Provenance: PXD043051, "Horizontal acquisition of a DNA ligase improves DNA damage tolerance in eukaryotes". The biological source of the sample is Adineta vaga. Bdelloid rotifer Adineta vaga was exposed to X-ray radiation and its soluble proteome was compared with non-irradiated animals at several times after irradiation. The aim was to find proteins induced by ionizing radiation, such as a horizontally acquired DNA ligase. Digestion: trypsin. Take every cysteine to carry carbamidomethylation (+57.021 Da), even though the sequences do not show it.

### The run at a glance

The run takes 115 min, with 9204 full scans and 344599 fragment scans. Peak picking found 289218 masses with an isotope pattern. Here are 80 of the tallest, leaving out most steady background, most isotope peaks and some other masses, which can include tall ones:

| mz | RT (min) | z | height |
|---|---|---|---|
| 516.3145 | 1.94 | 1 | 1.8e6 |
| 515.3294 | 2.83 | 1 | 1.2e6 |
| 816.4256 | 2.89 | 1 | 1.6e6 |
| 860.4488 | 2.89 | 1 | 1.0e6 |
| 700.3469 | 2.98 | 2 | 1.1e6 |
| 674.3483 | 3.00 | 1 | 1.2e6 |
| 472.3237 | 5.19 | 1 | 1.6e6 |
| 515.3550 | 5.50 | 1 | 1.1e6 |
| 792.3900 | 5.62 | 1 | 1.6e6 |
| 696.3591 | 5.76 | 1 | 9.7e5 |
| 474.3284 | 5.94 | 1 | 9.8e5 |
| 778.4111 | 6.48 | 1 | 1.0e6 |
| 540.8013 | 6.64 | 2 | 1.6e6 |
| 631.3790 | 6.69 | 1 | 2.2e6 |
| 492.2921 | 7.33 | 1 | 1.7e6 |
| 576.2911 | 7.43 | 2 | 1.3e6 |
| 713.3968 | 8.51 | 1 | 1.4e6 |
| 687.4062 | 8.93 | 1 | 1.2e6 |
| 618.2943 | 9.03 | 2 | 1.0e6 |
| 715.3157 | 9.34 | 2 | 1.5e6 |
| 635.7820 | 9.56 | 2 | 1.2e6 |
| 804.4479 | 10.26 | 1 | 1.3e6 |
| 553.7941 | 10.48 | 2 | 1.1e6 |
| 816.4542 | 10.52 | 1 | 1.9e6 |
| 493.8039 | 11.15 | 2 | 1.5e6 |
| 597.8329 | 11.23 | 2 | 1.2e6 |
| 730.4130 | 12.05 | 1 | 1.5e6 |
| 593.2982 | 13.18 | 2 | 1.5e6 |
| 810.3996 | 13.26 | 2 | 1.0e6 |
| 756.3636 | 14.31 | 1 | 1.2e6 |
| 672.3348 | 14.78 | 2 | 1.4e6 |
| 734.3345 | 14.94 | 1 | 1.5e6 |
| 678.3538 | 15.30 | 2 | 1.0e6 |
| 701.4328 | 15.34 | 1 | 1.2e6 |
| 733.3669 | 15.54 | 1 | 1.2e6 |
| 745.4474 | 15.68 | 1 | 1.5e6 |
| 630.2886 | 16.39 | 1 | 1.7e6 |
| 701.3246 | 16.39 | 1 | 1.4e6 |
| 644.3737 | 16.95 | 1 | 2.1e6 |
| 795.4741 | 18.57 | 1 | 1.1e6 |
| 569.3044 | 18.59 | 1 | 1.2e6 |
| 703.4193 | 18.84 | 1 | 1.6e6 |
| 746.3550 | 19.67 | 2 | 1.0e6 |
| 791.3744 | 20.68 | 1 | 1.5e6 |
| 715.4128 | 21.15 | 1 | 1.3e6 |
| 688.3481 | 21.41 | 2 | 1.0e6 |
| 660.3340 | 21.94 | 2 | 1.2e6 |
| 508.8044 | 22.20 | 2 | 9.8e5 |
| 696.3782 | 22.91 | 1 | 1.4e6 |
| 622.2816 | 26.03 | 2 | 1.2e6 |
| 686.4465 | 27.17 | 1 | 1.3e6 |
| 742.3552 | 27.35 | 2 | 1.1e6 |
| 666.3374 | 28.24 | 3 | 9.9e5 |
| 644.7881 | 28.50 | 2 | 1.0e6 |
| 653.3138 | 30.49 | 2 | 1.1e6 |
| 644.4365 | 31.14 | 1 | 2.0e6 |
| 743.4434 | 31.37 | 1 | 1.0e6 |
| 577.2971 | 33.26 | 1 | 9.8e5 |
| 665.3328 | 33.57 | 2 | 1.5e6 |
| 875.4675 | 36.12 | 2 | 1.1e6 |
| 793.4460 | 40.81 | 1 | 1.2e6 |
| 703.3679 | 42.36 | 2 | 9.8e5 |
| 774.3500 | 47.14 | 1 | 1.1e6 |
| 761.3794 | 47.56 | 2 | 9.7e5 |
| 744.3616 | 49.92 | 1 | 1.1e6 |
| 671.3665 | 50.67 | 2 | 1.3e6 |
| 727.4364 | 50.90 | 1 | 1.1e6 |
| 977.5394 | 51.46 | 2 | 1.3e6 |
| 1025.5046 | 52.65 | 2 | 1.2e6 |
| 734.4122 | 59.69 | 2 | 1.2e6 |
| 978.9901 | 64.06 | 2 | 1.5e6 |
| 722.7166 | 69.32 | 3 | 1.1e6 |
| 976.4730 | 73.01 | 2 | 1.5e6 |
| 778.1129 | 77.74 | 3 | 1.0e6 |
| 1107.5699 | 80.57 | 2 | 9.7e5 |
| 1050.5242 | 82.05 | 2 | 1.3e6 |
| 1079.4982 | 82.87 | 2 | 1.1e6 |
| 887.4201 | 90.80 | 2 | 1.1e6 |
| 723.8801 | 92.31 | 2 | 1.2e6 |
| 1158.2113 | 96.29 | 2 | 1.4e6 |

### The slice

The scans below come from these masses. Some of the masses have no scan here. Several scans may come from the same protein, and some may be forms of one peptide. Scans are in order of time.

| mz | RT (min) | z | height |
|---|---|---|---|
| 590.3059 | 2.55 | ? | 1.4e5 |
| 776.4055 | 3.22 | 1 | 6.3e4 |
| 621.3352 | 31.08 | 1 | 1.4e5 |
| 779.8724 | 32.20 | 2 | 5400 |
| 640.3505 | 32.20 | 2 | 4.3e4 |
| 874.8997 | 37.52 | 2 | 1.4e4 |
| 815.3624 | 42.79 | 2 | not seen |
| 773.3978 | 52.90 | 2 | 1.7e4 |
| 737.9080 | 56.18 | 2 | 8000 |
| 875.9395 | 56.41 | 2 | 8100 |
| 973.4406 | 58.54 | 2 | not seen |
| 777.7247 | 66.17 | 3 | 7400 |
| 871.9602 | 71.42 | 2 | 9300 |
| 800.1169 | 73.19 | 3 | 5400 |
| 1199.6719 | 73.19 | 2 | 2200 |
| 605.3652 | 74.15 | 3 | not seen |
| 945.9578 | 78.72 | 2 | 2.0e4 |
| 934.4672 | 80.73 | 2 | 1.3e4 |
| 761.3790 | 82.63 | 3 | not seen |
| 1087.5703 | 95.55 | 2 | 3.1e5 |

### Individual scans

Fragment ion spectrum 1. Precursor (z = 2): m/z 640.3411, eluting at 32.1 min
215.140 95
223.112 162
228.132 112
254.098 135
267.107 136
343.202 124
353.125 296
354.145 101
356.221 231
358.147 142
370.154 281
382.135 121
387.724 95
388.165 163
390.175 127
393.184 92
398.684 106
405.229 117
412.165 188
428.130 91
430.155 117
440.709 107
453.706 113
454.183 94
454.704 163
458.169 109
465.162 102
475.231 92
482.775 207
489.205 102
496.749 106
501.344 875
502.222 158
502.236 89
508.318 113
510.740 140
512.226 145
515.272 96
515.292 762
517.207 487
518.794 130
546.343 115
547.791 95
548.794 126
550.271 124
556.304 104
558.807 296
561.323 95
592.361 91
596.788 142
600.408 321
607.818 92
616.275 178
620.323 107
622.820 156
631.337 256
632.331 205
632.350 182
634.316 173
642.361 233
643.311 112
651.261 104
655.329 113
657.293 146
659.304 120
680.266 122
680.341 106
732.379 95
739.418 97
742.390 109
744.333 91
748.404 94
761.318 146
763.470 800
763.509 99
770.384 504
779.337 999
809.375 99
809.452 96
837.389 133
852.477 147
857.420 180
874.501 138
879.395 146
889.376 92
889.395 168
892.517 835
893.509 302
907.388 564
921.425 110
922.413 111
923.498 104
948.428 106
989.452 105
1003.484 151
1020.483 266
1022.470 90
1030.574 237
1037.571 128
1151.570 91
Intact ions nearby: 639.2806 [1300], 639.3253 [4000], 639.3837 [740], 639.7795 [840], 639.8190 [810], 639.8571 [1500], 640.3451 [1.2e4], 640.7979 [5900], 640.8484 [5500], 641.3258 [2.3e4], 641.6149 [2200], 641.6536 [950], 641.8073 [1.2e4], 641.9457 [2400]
Labelled peaks: 501.34 -> y4, 600.41 -> y5, 763.47 -> y6, 892.52 -> y7, 515.29 -> y8++, 558.81 -> y9++, 388.17 -> b3, 517.21 -> b4, 680.27 -> b5, 779.34 -> b6, 390.18 -> b6++, 907.39 -> b7, 1020.48 -> b8, 510.74 -> b8++, 874.50 -> y7-H2O, 370.15 -> b3-H2O, 761.32 -> b6-H2O, 889.38 -> b7-H2O, 502.24 -> b8-NH3++, 631.34 -> parent-H2O++
Proposed peptide: YSHEYVQLLK, probability 99%

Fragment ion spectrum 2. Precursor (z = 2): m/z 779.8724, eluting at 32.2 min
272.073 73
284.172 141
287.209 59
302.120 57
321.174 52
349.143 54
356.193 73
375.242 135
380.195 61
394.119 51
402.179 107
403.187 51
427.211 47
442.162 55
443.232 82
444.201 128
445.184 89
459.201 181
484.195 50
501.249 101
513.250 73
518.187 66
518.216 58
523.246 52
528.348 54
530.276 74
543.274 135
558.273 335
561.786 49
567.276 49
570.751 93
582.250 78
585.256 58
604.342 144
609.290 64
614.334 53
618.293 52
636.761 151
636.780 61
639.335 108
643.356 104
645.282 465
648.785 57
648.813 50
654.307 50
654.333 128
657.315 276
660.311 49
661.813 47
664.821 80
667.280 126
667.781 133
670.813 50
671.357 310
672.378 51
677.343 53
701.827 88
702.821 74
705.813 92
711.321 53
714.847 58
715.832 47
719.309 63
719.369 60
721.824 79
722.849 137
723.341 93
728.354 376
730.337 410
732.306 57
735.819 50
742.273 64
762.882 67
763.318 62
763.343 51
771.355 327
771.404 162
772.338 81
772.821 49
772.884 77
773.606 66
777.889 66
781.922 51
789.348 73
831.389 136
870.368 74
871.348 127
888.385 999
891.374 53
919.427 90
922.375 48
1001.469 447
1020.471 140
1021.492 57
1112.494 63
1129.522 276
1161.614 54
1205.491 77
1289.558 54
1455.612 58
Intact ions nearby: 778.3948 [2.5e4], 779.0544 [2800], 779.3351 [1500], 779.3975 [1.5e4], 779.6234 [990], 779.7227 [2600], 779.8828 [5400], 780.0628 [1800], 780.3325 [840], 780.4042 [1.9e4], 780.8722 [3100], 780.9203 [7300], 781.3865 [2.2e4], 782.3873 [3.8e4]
Labelled peaks: 284.17 -> y2, 444.20 -> y3, 543.27 -> y4, 657.32 -> y5, 728.35 -> y6, 888.39 -> y7, 1001.47 -> y8, 1129.52 -> y9, 1289.56 -> y10, 645.28 -> y10++, 701.83 -> y11++, 730.34 -> y12++, 558.27 -> b5, 671.36 -> b6, 831.39 -> b7, 711.32 -> y6-NH3, 1112.49 -> y9-NH3, 721.82 -> y12-NH3++, 654.33 -> b6-NH3, 530.28 -> a5, 771.36 -> parent-NH3++, 402.18 -> internal ICQ, 459.20 -> internal GICQ
Proposed peptide: VGICQICANVCHK, probability 99%

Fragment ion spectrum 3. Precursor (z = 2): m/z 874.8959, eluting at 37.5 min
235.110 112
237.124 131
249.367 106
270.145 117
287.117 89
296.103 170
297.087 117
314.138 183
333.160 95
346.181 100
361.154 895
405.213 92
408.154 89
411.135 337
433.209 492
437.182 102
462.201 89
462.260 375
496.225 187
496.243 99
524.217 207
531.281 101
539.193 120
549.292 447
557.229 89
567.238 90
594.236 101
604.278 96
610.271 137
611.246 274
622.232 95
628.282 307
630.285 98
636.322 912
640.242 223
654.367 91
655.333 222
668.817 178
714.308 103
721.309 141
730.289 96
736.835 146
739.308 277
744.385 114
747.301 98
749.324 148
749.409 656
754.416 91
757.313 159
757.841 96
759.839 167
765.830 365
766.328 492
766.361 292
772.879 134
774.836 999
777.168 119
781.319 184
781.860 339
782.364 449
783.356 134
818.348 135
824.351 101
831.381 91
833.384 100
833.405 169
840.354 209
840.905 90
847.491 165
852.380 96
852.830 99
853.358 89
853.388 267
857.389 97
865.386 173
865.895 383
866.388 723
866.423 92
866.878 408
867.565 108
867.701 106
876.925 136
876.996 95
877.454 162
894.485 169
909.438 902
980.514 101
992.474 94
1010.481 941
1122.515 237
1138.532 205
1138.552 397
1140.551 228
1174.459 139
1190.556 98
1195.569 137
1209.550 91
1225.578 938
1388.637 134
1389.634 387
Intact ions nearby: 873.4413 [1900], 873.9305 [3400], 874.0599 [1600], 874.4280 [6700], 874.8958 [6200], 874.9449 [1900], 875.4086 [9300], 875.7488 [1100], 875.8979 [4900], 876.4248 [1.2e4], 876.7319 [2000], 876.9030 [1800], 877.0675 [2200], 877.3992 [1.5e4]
Labelled peaks: 462.26 -> y4, 549.29 -> y5, 636.32 -> y6, 749.41 -> y7, 909.44 -> y8, 1010.48 -> y9, 1138.53 -> y10, 1225.58 -> y11, 1388.64 -> y12, 774.84 -> y13++, 831.38 -> y14++, 361.15 -> b3, 524.22 -> b4, 611.25 -> b5, 739.31 -> b6, 840.35 -> b7, 531.28 -> y5-H2O, 992.47 -> y9-H2O, 604.28 -> y11-H2O++, 765.83 -> y13-H2O++, 766.33 -> y13-NH3++, 721.31 -> b6-H2O, 333.16 -> a3, 496.23 -> a4, 865.90 -> parent-H2O++, 866.39 -> parent-NH3++, 411.14 -> internal CYS, 437.18 -> internal LCY, 462.20 -> internal TCLS, 539.19 -> internal CYSQ
Proposed peptide: SLCYSQTCLSSSEVK, probability 99%

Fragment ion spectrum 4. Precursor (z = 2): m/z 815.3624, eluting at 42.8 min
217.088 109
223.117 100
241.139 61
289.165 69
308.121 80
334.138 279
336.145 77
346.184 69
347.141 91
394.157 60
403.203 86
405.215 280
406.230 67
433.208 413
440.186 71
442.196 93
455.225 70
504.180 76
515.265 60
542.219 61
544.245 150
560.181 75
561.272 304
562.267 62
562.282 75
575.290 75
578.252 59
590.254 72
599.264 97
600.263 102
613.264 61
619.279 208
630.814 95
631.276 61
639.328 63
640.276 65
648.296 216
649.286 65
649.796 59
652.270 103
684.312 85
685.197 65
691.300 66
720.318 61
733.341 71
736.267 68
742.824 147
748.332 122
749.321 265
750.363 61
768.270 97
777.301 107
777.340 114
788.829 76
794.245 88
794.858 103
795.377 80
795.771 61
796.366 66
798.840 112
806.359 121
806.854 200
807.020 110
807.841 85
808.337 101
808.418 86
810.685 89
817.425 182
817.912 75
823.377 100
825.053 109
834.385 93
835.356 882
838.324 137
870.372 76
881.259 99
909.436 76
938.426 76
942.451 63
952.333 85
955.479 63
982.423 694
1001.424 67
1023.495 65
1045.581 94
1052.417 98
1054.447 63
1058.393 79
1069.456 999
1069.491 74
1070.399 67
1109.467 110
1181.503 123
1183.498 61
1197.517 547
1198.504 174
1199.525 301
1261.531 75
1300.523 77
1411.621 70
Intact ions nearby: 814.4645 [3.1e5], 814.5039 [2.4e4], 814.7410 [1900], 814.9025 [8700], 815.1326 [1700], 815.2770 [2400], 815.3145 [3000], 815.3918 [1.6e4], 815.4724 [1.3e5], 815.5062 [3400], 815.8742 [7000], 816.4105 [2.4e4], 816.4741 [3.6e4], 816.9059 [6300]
Labelled peaks: 289.17 -> y3, 346.18 -> y4, 403.20 -> y5, 619.28 -> y7, 748.33 -> y8, 835.36 -> y9, 982.42 -> y10, 1069.46 -> y11, 1197.52 -> y12, 599.26 -> y12++, 1411.62 -> y14, 334.14 -> b3, 433.21 -> b4, 561.27 -> b5, 648.30 -> b6, 795.38 -> b7, 1052.42 -> y11-NH3, 590.25 -> y12-H2O++, 640.28 -> y13-NH3++, 544.25 -> b5-NH3, 631.28 -> b6-NH3, 405.22 -> a4, 806.36 -> parent-H2O++, 806.85 -> parent-NH3++
Proposed peptide: FADVQSFSEDTGGGGR, probability 99%

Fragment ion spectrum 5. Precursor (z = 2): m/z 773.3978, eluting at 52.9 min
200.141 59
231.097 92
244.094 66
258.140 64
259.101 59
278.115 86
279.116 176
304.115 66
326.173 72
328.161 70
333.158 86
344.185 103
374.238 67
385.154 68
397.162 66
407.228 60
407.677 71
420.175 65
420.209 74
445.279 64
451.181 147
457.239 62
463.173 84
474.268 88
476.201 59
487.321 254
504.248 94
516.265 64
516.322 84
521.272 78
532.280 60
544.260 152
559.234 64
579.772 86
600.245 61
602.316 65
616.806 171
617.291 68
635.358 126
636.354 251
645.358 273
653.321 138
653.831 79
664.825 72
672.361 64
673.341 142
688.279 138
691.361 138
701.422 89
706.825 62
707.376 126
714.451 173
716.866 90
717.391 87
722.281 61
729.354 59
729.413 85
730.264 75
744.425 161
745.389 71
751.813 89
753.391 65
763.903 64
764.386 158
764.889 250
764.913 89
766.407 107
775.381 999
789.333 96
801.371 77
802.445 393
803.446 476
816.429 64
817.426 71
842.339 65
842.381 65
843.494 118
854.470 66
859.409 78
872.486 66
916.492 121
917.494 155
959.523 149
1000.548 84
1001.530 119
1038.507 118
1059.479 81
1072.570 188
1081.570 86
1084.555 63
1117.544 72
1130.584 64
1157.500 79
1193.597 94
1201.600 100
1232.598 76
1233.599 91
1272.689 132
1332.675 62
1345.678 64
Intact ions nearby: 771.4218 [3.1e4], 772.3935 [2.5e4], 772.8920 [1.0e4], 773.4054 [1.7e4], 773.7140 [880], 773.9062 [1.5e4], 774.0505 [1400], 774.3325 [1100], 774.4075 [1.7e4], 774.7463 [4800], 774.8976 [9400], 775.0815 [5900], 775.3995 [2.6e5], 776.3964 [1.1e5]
Labelled peaks: 374.24 -> y3, 445.28 -> y4, 516.32 -> y5, 645.36 -> y6, 744.43 -> y7, 872.49 -> y8, 1001.53 -> y9, 1130.58 -> y10, 1201.60 -> y11, 344.19 -> b3, 544.26 -> b5, 801.37 -> b7, 854.47 -> y8-H2O, 326.17 -> b3-H2O, 516.27 -> a5, 763.90 -> parent-H2O++, 764.39 -> parent-NH3++, 764.89 -> parent-NH3++ M+1
Proposed peptide: LTEAEEQVEAALNK selected as M+1, probability 90%
Likely also present: MFANYNPALNPYK/2 at m/z 771.88, with 279.12 -> b2, 407.23 -> y3, 521.27 -> y4, 802.45 -> y7, 916.49 -> y8, 1193.60 -> y10

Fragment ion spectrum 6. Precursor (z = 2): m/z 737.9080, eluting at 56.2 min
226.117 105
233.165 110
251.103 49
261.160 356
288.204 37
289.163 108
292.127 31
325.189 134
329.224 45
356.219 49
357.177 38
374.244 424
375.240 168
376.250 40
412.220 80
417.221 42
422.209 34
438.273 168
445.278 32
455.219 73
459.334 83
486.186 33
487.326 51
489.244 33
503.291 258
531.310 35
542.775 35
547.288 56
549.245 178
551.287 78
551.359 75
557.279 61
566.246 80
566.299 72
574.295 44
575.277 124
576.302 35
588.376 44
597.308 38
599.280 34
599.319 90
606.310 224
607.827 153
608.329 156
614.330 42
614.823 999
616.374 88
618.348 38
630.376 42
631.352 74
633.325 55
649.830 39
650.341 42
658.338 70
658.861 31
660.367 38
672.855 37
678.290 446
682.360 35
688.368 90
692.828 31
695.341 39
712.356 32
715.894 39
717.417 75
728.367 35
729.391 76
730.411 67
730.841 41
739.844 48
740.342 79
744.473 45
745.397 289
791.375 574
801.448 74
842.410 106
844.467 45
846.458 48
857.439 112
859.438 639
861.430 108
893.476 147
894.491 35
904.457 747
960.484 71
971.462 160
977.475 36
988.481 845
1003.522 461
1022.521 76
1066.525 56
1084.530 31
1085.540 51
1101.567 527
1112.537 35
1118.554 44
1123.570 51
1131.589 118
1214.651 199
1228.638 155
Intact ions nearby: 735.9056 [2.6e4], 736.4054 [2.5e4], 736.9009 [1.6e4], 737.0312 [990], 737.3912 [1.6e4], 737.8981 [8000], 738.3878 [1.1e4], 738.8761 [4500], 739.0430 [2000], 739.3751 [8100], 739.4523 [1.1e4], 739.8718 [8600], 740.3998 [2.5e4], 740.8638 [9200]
Labelled peaks: 288.20 -> y2, 375.24 -> y3, 503.29 -> y4, 631.35 -> y5, 745.40 -> y6, 859.44 -> y7, 988.48 -> y8, 1101.57 -> y9, 551.29 -> y9++, 1214.65 -> y10, 607.83 -> y10++, 261.16 -> b2, 374.24 -> b3, 487.33 -> b4, 616.37 -> b5, 730.41 -> b6, 844.47 -> b7, 614.33 -> y5-NH3, 728.37 -> y6-NH3, 842.41 -> y7-NH3, 971.46 -> y8-NH3, 1084.53 -> y9-NH3, 542.78 -> y9-NH3++, 599.32 -> y10-NH3++, 672.86 -> y11-NH3++, 233.17 -> a2, 459.33 -> a4, 588.38 -> a5, 729.39 -> parent-NH3++, 356.22 -> internal LLE, 357.18 -> internal LEN, 608.33 -> y10++ M+1
Proposed peptide: LFLLENNQQSIR, probability 99%

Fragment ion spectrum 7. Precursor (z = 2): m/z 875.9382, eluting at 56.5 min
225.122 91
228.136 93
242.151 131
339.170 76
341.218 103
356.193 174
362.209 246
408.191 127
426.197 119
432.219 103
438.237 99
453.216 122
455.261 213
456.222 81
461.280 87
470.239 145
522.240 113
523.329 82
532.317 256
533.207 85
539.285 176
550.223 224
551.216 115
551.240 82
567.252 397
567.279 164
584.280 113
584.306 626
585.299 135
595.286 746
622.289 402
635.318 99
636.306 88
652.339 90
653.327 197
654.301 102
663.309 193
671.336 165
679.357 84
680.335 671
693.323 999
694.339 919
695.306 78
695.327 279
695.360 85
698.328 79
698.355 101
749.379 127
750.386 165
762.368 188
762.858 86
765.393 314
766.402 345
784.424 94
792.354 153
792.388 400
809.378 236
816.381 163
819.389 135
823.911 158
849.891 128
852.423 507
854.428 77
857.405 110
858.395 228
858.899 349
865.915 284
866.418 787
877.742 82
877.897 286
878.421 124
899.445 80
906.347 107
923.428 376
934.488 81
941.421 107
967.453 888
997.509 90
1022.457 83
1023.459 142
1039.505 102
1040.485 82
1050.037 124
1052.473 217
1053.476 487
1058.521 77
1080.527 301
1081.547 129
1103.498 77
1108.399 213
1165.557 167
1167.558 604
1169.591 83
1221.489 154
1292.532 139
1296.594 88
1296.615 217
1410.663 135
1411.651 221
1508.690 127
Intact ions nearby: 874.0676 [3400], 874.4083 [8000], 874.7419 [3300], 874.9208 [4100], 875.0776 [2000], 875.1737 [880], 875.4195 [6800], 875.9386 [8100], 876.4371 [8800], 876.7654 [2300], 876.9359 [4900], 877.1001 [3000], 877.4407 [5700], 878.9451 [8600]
Labelled peaks: no assignments
Proposed peptide: unidentified

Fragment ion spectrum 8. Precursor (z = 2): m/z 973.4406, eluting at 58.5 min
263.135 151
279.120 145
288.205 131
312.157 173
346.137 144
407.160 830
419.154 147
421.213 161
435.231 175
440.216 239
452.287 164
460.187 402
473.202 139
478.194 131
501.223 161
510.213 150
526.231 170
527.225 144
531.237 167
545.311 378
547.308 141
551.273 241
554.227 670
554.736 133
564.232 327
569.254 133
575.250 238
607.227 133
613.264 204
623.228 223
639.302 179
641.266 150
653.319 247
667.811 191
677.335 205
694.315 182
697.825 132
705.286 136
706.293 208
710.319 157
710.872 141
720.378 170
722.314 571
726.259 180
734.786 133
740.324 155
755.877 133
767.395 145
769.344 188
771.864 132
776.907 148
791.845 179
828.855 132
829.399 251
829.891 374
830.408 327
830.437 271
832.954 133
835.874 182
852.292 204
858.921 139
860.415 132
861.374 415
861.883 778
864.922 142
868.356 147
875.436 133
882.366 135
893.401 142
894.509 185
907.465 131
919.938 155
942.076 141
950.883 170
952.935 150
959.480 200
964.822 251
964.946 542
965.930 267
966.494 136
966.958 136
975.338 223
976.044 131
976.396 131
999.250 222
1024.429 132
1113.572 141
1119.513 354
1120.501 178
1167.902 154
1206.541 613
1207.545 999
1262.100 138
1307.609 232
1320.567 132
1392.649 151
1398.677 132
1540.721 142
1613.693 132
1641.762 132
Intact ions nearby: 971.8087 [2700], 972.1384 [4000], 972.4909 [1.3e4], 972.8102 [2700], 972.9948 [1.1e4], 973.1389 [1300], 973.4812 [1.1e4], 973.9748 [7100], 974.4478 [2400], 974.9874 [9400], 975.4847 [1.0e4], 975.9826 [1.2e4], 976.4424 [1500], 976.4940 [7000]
Labelled peaks: 288.21 -> y2, 545.31 -> y4, 830.44 -> y7, 959.48 -> y8, 1119.51 -> y9, 1206.54 -> y10, 653.32 -> y11++, 1392.65 -> y12, 407.16 -> b3, 554.23 -> b4, 641.27 -> b5, 740.32 -> b6, 722.31 -> b6-H2O, 526.23 -> a4, 613.26 -> a5, 421.21 -> internal FSVS, 478.19 -> internal NEFS
Proposed peptide: YNEFSVSCEGDIEQLR, probability 99%

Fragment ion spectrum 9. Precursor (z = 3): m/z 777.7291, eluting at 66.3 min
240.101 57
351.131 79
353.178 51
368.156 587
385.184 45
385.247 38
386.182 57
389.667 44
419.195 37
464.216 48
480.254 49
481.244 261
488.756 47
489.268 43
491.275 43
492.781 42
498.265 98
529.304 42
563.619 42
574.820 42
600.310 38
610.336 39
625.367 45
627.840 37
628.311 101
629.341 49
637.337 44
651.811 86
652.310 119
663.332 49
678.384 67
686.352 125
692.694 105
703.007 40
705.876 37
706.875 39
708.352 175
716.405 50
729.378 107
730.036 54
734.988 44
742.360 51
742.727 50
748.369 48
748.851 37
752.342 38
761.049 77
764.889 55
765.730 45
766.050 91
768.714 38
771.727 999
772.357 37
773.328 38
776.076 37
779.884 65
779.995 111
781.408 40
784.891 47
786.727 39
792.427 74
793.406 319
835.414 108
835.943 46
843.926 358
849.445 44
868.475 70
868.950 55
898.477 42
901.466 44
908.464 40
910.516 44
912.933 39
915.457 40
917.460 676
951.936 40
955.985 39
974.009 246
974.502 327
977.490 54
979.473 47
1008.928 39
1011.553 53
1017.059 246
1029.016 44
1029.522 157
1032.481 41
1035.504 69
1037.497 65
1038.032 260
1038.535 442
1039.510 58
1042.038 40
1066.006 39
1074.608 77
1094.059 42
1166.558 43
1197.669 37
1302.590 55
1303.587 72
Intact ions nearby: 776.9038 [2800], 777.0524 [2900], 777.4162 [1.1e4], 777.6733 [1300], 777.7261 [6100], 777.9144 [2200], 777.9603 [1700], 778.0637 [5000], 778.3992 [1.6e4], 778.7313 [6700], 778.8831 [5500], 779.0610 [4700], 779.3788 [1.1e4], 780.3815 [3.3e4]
Labelled peaks: 489.27 -> y4, 1302.59 -> y11, 651.81 -> y11++, 708.35 -> y12++, 764.89 -> y13++, 793.41 -> y14++, 843.93 -> y15++, 917.46 -> y16++, 974.01 -> y17++, 1038.03 -> y18++, 385.18 -> b3, 498.27 -> b4, 784.89 -> y14-NH3++, 835.41 -> y15-NH3++, 908.46 -> y16-H2O++, 1029.02 -> y18-H2O++, 1029.52 -> y18-NH3++, 240.10 -> b2-NH3, 368.16 -> b3-NH3, 480.25 -> b4-H2O, 481.24 -> b4-NH3, 628.31 -> b5-NH3, 898.48 -> b8-H2O, 1011.55 -> b9-H2O, 574.82 -> b10-H2O++, 977.49 -> b17-H2O++, 771.73 -> parent-H2O+++, 385.25 -> internal TGIL, 652.31 -> y11++ M+1, 974.50 -> y17++ M+1, 1038.54 -> y18++ M+1, 1303.59 -> y11 M+1
Proposed peptide: QQQLFTGILHSQENAFENVK, probability 90%

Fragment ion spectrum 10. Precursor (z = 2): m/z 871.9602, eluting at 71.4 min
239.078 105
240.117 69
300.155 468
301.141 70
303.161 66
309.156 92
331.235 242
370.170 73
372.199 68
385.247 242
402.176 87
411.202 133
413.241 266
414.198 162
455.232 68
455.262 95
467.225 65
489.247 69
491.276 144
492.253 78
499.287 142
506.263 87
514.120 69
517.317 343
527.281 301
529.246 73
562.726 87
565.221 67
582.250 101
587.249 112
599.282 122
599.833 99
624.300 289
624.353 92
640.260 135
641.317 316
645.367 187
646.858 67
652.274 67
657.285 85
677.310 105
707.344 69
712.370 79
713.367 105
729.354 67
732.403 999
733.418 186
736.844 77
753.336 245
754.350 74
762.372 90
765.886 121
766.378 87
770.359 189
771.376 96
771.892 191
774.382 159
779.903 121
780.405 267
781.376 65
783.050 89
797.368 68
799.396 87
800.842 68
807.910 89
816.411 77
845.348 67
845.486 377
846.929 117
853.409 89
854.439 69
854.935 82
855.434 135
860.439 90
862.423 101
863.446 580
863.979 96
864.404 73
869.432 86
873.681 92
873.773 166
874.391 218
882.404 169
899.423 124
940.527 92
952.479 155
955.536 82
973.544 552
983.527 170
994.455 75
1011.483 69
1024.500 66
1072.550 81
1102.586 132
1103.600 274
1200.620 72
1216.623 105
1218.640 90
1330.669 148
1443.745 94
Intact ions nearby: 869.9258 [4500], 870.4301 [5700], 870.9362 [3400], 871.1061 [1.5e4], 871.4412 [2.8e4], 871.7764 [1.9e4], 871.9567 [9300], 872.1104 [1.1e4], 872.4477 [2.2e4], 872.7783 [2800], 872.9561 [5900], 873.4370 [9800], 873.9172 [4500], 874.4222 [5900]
Labelled peaks: 331.24 -> y3, 517.32 -> y4, 645.37 -> y5, 732.40 -> y6, 845.49 -> y7, 973.54 -> y8, 1102.59 -> y9, 1216.62 -> y10, 1330.67 -> y11, 1443.75 -> y12, 779.90 -> y13++, 300.16 -> b3, 413.24 -> b4, 527.28 -> b5, 641.32 -> b6, 770.36 -> b7, 955.54 -> y8-H2O, 713.37 -> y12-H2O++, 771.38 -> y13-NH3++, 624.30 -> b6-NH3, 753.34 -> b7-NH3, 385.25 -> a4, 499.29 -> a5, 863.45 -> parent-NH3++, 402.18 -> internal SQW, 414.20 -> internal ADLN
Proposed peptide: IADLNNEQLSQWLAK, probability 99%

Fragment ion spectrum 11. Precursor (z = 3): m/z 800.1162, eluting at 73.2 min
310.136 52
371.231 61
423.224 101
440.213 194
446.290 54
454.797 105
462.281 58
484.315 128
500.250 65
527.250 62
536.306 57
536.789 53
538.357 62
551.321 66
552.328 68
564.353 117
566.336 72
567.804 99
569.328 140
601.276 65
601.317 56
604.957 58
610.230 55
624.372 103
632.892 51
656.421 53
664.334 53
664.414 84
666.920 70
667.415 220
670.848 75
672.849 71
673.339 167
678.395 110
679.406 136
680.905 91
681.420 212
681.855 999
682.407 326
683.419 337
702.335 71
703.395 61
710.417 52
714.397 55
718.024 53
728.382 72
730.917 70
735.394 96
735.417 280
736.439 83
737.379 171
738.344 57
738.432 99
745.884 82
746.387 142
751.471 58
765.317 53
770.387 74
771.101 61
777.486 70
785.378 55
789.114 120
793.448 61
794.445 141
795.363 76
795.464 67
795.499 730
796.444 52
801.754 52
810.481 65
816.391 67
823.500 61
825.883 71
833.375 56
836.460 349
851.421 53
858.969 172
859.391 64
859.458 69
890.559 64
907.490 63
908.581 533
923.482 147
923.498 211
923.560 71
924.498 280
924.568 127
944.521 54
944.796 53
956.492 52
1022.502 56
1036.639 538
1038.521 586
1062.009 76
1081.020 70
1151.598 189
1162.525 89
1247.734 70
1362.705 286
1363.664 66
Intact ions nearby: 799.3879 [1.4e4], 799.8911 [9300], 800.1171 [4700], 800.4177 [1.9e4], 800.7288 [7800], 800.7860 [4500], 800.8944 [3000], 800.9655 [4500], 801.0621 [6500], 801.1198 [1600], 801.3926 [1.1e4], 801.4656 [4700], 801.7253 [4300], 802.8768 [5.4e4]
Labelled peaks: 564.35 -> y4, 678.40 -> y5, 735.42 -> y6, 836.46 -> y7, 923.50 -> y8, 1038.52 -> y9, 1151.60 -> y10, 1362.71 -> y12, 681.86 -> y12++, 745.88 -> y13++, 858.97 -> y15++, 371.23 -> b3, 569.33 -> b5, 682.41 -> b6, 795.50 -> b7, 908.58 -> b8, 454.80 -> b8++, 1036.64 -> b9, 1247.73 -> b11, 624.37 -> b11++, 680.91 -> b12++, 738.43 -> b13++, 672.85 -> y12-H2O++, 673.34 -> y12-NH3++, 737.38 -> y13-NH3++, 551.32 -> b5-H2O, 777.49 -> b7-H2O, 890.56 -> b8-H2O, 794.45 -> parent-NH3+++, 440.21 -> internal PNLD, 527.25 -> internal PNLDS, 538.36 -> internal PTIIL, 746.39 -> y13++ M+1
Proposed peptide: LKEPTIILQPNLDSTGNYIIR, probability 99%

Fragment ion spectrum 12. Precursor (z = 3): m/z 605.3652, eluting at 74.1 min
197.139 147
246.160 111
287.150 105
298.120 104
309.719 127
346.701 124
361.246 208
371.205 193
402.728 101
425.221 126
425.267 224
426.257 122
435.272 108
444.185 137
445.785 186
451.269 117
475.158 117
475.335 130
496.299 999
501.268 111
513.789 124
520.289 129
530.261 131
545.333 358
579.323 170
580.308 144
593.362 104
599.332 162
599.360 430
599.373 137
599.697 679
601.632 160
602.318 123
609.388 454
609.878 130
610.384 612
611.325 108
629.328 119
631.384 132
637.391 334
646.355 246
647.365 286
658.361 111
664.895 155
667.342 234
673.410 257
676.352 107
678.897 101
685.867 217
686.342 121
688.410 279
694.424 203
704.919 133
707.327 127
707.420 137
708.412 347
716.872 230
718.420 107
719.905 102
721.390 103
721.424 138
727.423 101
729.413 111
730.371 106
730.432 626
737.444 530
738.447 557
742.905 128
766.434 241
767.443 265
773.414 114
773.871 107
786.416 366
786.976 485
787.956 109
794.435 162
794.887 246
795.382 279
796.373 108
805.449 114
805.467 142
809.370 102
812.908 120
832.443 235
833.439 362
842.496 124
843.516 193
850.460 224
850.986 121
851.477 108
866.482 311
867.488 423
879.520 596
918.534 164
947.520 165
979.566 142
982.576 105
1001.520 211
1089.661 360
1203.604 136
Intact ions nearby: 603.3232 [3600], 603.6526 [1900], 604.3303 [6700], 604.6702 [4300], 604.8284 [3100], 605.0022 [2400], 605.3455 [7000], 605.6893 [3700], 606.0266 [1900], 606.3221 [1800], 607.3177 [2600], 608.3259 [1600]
Labelled peaks: 361.25 -> y3, 637.39 -> y5, 766.43 -> y6, 879.52 -> y7, 1089.66 -> y9, 545.33 -> y9++, 609.39 -> y10++, 673.41 -> y11++, 730.43 -> y12++, 786.98 -> y13++, 843.52 -> y14++, 727.42 -> b12++, 664.90 -> y11-NH3++, 721.42 -> y12-H2O++, 451.27 -> b4-H2O, 579.32 -> b5-H2O, 580.31 -> b5-NH3, 707.42 -> b6-H2O, 708.41 -> b6-NH3, 918.53 -> b8-NH3, 718.42 -> b12-H2O++, 599.36 -> parent-H2O+++, 599.70 -> parent-NH3+++, 371.21 -> internal NQK
Proposed peptide: QLINQKPILEYLLTK, probability 99%
Likely also present: KLFEQWLEQIALHR/3 at m/z 604.34, with 496.30 -> y4, 646.36 -> b5, 737.44 -> y6, 832.44 -> b6, 866.48 -> y7, 979.57 -> y8

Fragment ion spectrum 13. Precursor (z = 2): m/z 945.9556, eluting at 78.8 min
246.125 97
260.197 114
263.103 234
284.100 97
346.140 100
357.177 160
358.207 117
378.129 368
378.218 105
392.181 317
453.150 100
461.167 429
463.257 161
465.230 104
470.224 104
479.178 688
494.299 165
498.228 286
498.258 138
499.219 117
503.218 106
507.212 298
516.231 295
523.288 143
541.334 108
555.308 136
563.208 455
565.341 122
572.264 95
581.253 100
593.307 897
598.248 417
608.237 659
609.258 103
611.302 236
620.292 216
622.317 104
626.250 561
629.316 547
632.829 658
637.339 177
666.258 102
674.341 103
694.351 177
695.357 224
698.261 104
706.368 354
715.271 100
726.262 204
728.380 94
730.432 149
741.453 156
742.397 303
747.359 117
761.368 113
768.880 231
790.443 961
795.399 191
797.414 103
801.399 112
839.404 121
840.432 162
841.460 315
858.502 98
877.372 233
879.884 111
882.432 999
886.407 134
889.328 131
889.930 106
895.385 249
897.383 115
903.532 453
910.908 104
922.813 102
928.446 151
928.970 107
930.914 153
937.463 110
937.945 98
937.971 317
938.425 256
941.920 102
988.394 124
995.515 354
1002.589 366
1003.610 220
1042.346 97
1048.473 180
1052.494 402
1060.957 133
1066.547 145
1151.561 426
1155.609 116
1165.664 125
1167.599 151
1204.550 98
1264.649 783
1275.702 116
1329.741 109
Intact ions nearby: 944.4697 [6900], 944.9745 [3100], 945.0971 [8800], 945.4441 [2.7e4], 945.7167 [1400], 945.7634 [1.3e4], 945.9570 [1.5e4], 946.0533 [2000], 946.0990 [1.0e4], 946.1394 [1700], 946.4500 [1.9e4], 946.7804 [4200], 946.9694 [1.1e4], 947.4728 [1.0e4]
Labelled peaks: 260.20 -> y2, 494.30 -> y4, 565.34 -> y5, 790.44 -> y7, 903.53 -> y8, 1002.59 -> y9, 1165.66 -> y10, 726.26 -> b5, 889.33 -> b6, 988.39 -> b7, 246.13 -> a2, 698.26 -> a5, 937.46 -> parent-NH3++
Proposed peptide: CLCEYYVLPQASFLK, probability 90%
Likely also present: DFDTFPTALSTTPSSFR/2 at m/z 945.45, with 263.10 -> b2, 378.13 -> b3, 479.18 -> b4, 593.31 -> y5, 626.25 -> b5, 694.35 -> y6, 795.40 -> y7, 882.43 -> y8, 895.39 -> b8, 995.52 -> y9, 1167.60 -> y11, 1264.65 -> y12

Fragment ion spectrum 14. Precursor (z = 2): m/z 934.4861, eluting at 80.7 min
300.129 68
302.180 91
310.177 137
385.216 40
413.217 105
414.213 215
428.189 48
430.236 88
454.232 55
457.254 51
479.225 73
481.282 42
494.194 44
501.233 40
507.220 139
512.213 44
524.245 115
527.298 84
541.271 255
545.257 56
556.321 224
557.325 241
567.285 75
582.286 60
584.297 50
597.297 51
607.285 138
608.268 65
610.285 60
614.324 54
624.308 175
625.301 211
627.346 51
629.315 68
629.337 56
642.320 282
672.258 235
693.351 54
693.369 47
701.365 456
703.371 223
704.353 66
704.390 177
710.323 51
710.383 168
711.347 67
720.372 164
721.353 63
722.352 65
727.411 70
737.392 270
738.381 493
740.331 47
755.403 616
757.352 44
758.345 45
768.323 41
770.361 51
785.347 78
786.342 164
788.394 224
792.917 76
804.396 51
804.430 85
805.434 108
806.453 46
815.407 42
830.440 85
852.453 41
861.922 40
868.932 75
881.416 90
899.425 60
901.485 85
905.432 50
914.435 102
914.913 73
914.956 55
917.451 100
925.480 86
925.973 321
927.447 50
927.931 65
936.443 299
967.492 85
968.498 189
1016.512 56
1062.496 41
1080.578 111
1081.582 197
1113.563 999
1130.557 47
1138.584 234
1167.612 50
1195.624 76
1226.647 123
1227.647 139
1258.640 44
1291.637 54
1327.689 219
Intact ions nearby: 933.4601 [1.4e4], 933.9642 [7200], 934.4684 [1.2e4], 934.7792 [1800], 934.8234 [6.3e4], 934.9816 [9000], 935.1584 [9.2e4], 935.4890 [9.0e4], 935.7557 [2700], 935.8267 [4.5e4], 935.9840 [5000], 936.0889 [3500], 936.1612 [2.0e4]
Labelled peaks: 310.18 -> y2, 701.37 -> y5, 788.39 -> y6, 901.49 -> y7, 1016.51 -> y8, 1113.56 -> y9, 1226.65 -> y10, 1327.69 -> y11, 413.22 -> b4, 541.27 -> b5, 642.32 -> b6, 755.40 -> b7, 852.45 -> b8, 967.49 -> b9, 1080.58 -> b10, 1167.61 -> b11, 868.93 -> y15-H2O++, 524.25 -> b5-NH3, 624.31 -> b6-H2O, 625.30 -> b6-NH3, 737.39 -> b7-H2O, 738.38 -> b7-NH3, 614.32 -> a6, 727.41 -> a7, 925.48 -> parent-H2O++, 925.97 -> parent-NH3++, 300.13 -> internal GNQ, 428.19 -> internal GNQQ, 1227.65 -> y10 M+1
Proposed peptide: IGNQQTLPDLSPFFYK, probability 99%

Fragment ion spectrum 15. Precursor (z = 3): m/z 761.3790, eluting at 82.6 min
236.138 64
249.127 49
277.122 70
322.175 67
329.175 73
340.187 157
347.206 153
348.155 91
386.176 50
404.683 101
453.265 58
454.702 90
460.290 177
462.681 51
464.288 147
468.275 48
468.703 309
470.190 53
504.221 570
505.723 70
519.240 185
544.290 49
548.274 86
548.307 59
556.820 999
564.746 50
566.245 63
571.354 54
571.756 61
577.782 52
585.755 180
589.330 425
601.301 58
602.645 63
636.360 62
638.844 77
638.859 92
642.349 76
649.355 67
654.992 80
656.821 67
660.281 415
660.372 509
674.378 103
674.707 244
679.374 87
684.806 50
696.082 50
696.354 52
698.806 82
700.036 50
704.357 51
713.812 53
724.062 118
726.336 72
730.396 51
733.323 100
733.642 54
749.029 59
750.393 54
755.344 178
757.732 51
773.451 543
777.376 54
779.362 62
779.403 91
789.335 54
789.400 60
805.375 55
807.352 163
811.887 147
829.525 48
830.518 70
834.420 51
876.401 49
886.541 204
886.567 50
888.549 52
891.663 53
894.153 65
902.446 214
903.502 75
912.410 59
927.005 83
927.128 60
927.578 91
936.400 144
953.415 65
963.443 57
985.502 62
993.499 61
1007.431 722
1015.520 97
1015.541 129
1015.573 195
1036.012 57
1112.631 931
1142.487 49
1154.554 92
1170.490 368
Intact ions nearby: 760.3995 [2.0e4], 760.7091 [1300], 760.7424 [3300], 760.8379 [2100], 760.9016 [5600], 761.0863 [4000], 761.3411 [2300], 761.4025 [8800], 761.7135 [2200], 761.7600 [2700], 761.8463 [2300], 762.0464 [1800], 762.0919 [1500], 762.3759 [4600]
Labelled peaks: 347.21 -> y3, 460.29 -> y4, 589.33 -> y5, 660.37 -> y6, 773.45 -> y7, 886.54 -> y8, 1015.57 -> y9, 1112.63 -> y10, 556.82 -> y10++, 660.28 -> b6, 807.35 -> b7, 936.40 -> b8, 468.70 -> b8++, 1007.43 -> b9, 504.22 -> b9++, 1170.49 -> b10, 585.76 -> b10++, 698.81 -> b12++, 755.34 -> b13++, 811.89 -> b14++, 642.35 -> y6-H2O, 322.18 -> y6-NH3++, 548.31 -> y10-NH3++, 789.34 -> b7-H2O, 779.36 -> a7, 340.19 -> internal PEL, 348.16 -> internal FEA
Proposed peptide: HHGNDVFEAYPELLAEIATR, probability 99%

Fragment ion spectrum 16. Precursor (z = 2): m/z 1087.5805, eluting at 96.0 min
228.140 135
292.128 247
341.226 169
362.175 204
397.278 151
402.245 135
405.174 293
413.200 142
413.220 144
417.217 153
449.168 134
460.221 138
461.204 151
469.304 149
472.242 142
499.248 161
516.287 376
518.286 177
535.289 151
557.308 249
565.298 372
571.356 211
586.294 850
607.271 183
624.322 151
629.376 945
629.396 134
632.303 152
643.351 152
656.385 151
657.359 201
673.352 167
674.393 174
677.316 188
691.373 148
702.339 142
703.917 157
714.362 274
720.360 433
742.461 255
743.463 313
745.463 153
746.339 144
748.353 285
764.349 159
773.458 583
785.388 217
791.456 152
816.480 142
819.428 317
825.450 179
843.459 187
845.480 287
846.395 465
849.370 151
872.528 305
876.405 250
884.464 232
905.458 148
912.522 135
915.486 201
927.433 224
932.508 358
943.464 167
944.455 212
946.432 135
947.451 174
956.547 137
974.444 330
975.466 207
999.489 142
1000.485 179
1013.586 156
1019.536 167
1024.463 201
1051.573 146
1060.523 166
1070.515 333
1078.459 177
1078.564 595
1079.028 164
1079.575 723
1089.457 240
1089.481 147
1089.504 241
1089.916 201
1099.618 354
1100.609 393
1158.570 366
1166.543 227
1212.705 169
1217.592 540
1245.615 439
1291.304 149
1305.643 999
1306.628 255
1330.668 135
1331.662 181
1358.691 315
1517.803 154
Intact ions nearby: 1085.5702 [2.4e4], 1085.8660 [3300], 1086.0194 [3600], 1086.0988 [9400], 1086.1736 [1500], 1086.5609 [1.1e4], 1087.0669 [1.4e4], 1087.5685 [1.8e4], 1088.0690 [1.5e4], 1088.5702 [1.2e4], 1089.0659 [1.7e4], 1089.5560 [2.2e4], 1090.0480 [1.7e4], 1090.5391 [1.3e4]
Labelled peaks: 402.25 -> y3, 516.29 -> y4, 629.38 -> y5, 742.46 -> y6, 1099.62 -> y9, 1212.71 -> y10, 849.37 -> b8, 413.20 -> b4-NH3, 499.25 -> b5-H2O, 944.46 -> b9-H2O, 1078.56 -> parent-H2O++
Proposed peptide: QSITSNMSLIDELLLNNIR, probability 90%
Likely also present: ILIGMVDTIFADVAQPDQAR/2 at m/z 1087.07, with 586.29 -> y5, 884.46 -> y8, 956.55 -> b9, 999.49 -> y9, 1217.59 -> y11

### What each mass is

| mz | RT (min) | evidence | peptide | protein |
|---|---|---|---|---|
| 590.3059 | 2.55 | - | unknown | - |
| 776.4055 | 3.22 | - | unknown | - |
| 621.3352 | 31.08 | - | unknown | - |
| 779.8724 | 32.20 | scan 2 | VGICQICANVCHK | UBR-type domain-containing protein (A0A814L2P8) |
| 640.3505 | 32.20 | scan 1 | YSHEYVQLLK | UBR-type domain-containing protein (A0A814L2P8) |
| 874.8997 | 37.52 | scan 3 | SLCYSQTCLSSSEVK | UBR-type domain-containing protein (A0A814L2P8) |
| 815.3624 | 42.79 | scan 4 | FADVQSFSEDTGGGGR | a variant or close relative of UBR-type domain-containing protein (A0A814L2P8) |
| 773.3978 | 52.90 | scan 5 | LTEAEEQVEAALNK selected as M+1 | Myosin heavy chain (A0A814KYG7) |
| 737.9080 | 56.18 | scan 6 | LFLLENNQQSIR | UBR-type domain-containing protein (A0A814L2P8) |
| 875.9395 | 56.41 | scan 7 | unknown | - |
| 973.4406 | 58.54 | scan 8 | YNEFSVSCEGDIEQLR | a variant or close relative of UBR-type domain-containing protein (A0A814L2P8) |
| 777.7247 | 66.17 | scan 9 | QQQLFTGILHSQENAFENVK | a variant or close relative of UBR-type domain-containing protein (A0A814L2P8) |
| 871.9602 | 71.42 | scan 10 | IADLNNEQLSQWLAK | UBR-type domain-containing protein (A0A814L2P8) |
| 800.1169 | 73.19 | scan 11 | LKEPTIILQPNLDSTGNYIIR | UBR-type domain-containing protein (A0A814L2P8) |
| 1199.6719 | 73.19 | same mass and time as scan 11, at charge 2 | LKEPTIILQPNLDSTGNYIIR | UBR-type domain-containing protein (A0A814L2P8) |
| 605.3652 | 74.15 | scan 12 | QLINQKPILEYLLTK | UBR-type domain-containing protein (A0A814L2P8) |
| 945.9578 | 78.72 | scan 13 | CLCEYYVLPQASFLK | UBR-type domain-containing protein (A0A814L2P8) |
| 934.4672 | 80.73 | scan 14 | IGNQQTLPDLSPFFYK | UBR-type domain-containing protein (A0A814L2P8) |
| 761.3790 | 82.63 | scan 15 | HHGNDVFEAYPELLAEIATR | UBR-type domain-containing protein (A0A814L2P8) |
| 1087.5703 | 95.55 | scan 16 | QSITSNMSLIDELLLNNIR | UBR-type domain-containing protein (A0A814L2P8) |

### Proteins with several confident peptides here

- Scans 1, 2, 3, 4, 6, 8, 9, 10, 11, 12, 13, 14, 15 and 16: 14 peptides of UBR-type domain-containing protein (EDS130_LOCUS17838, A0A814L2P8, Adineta ricciae) or of its close relatives.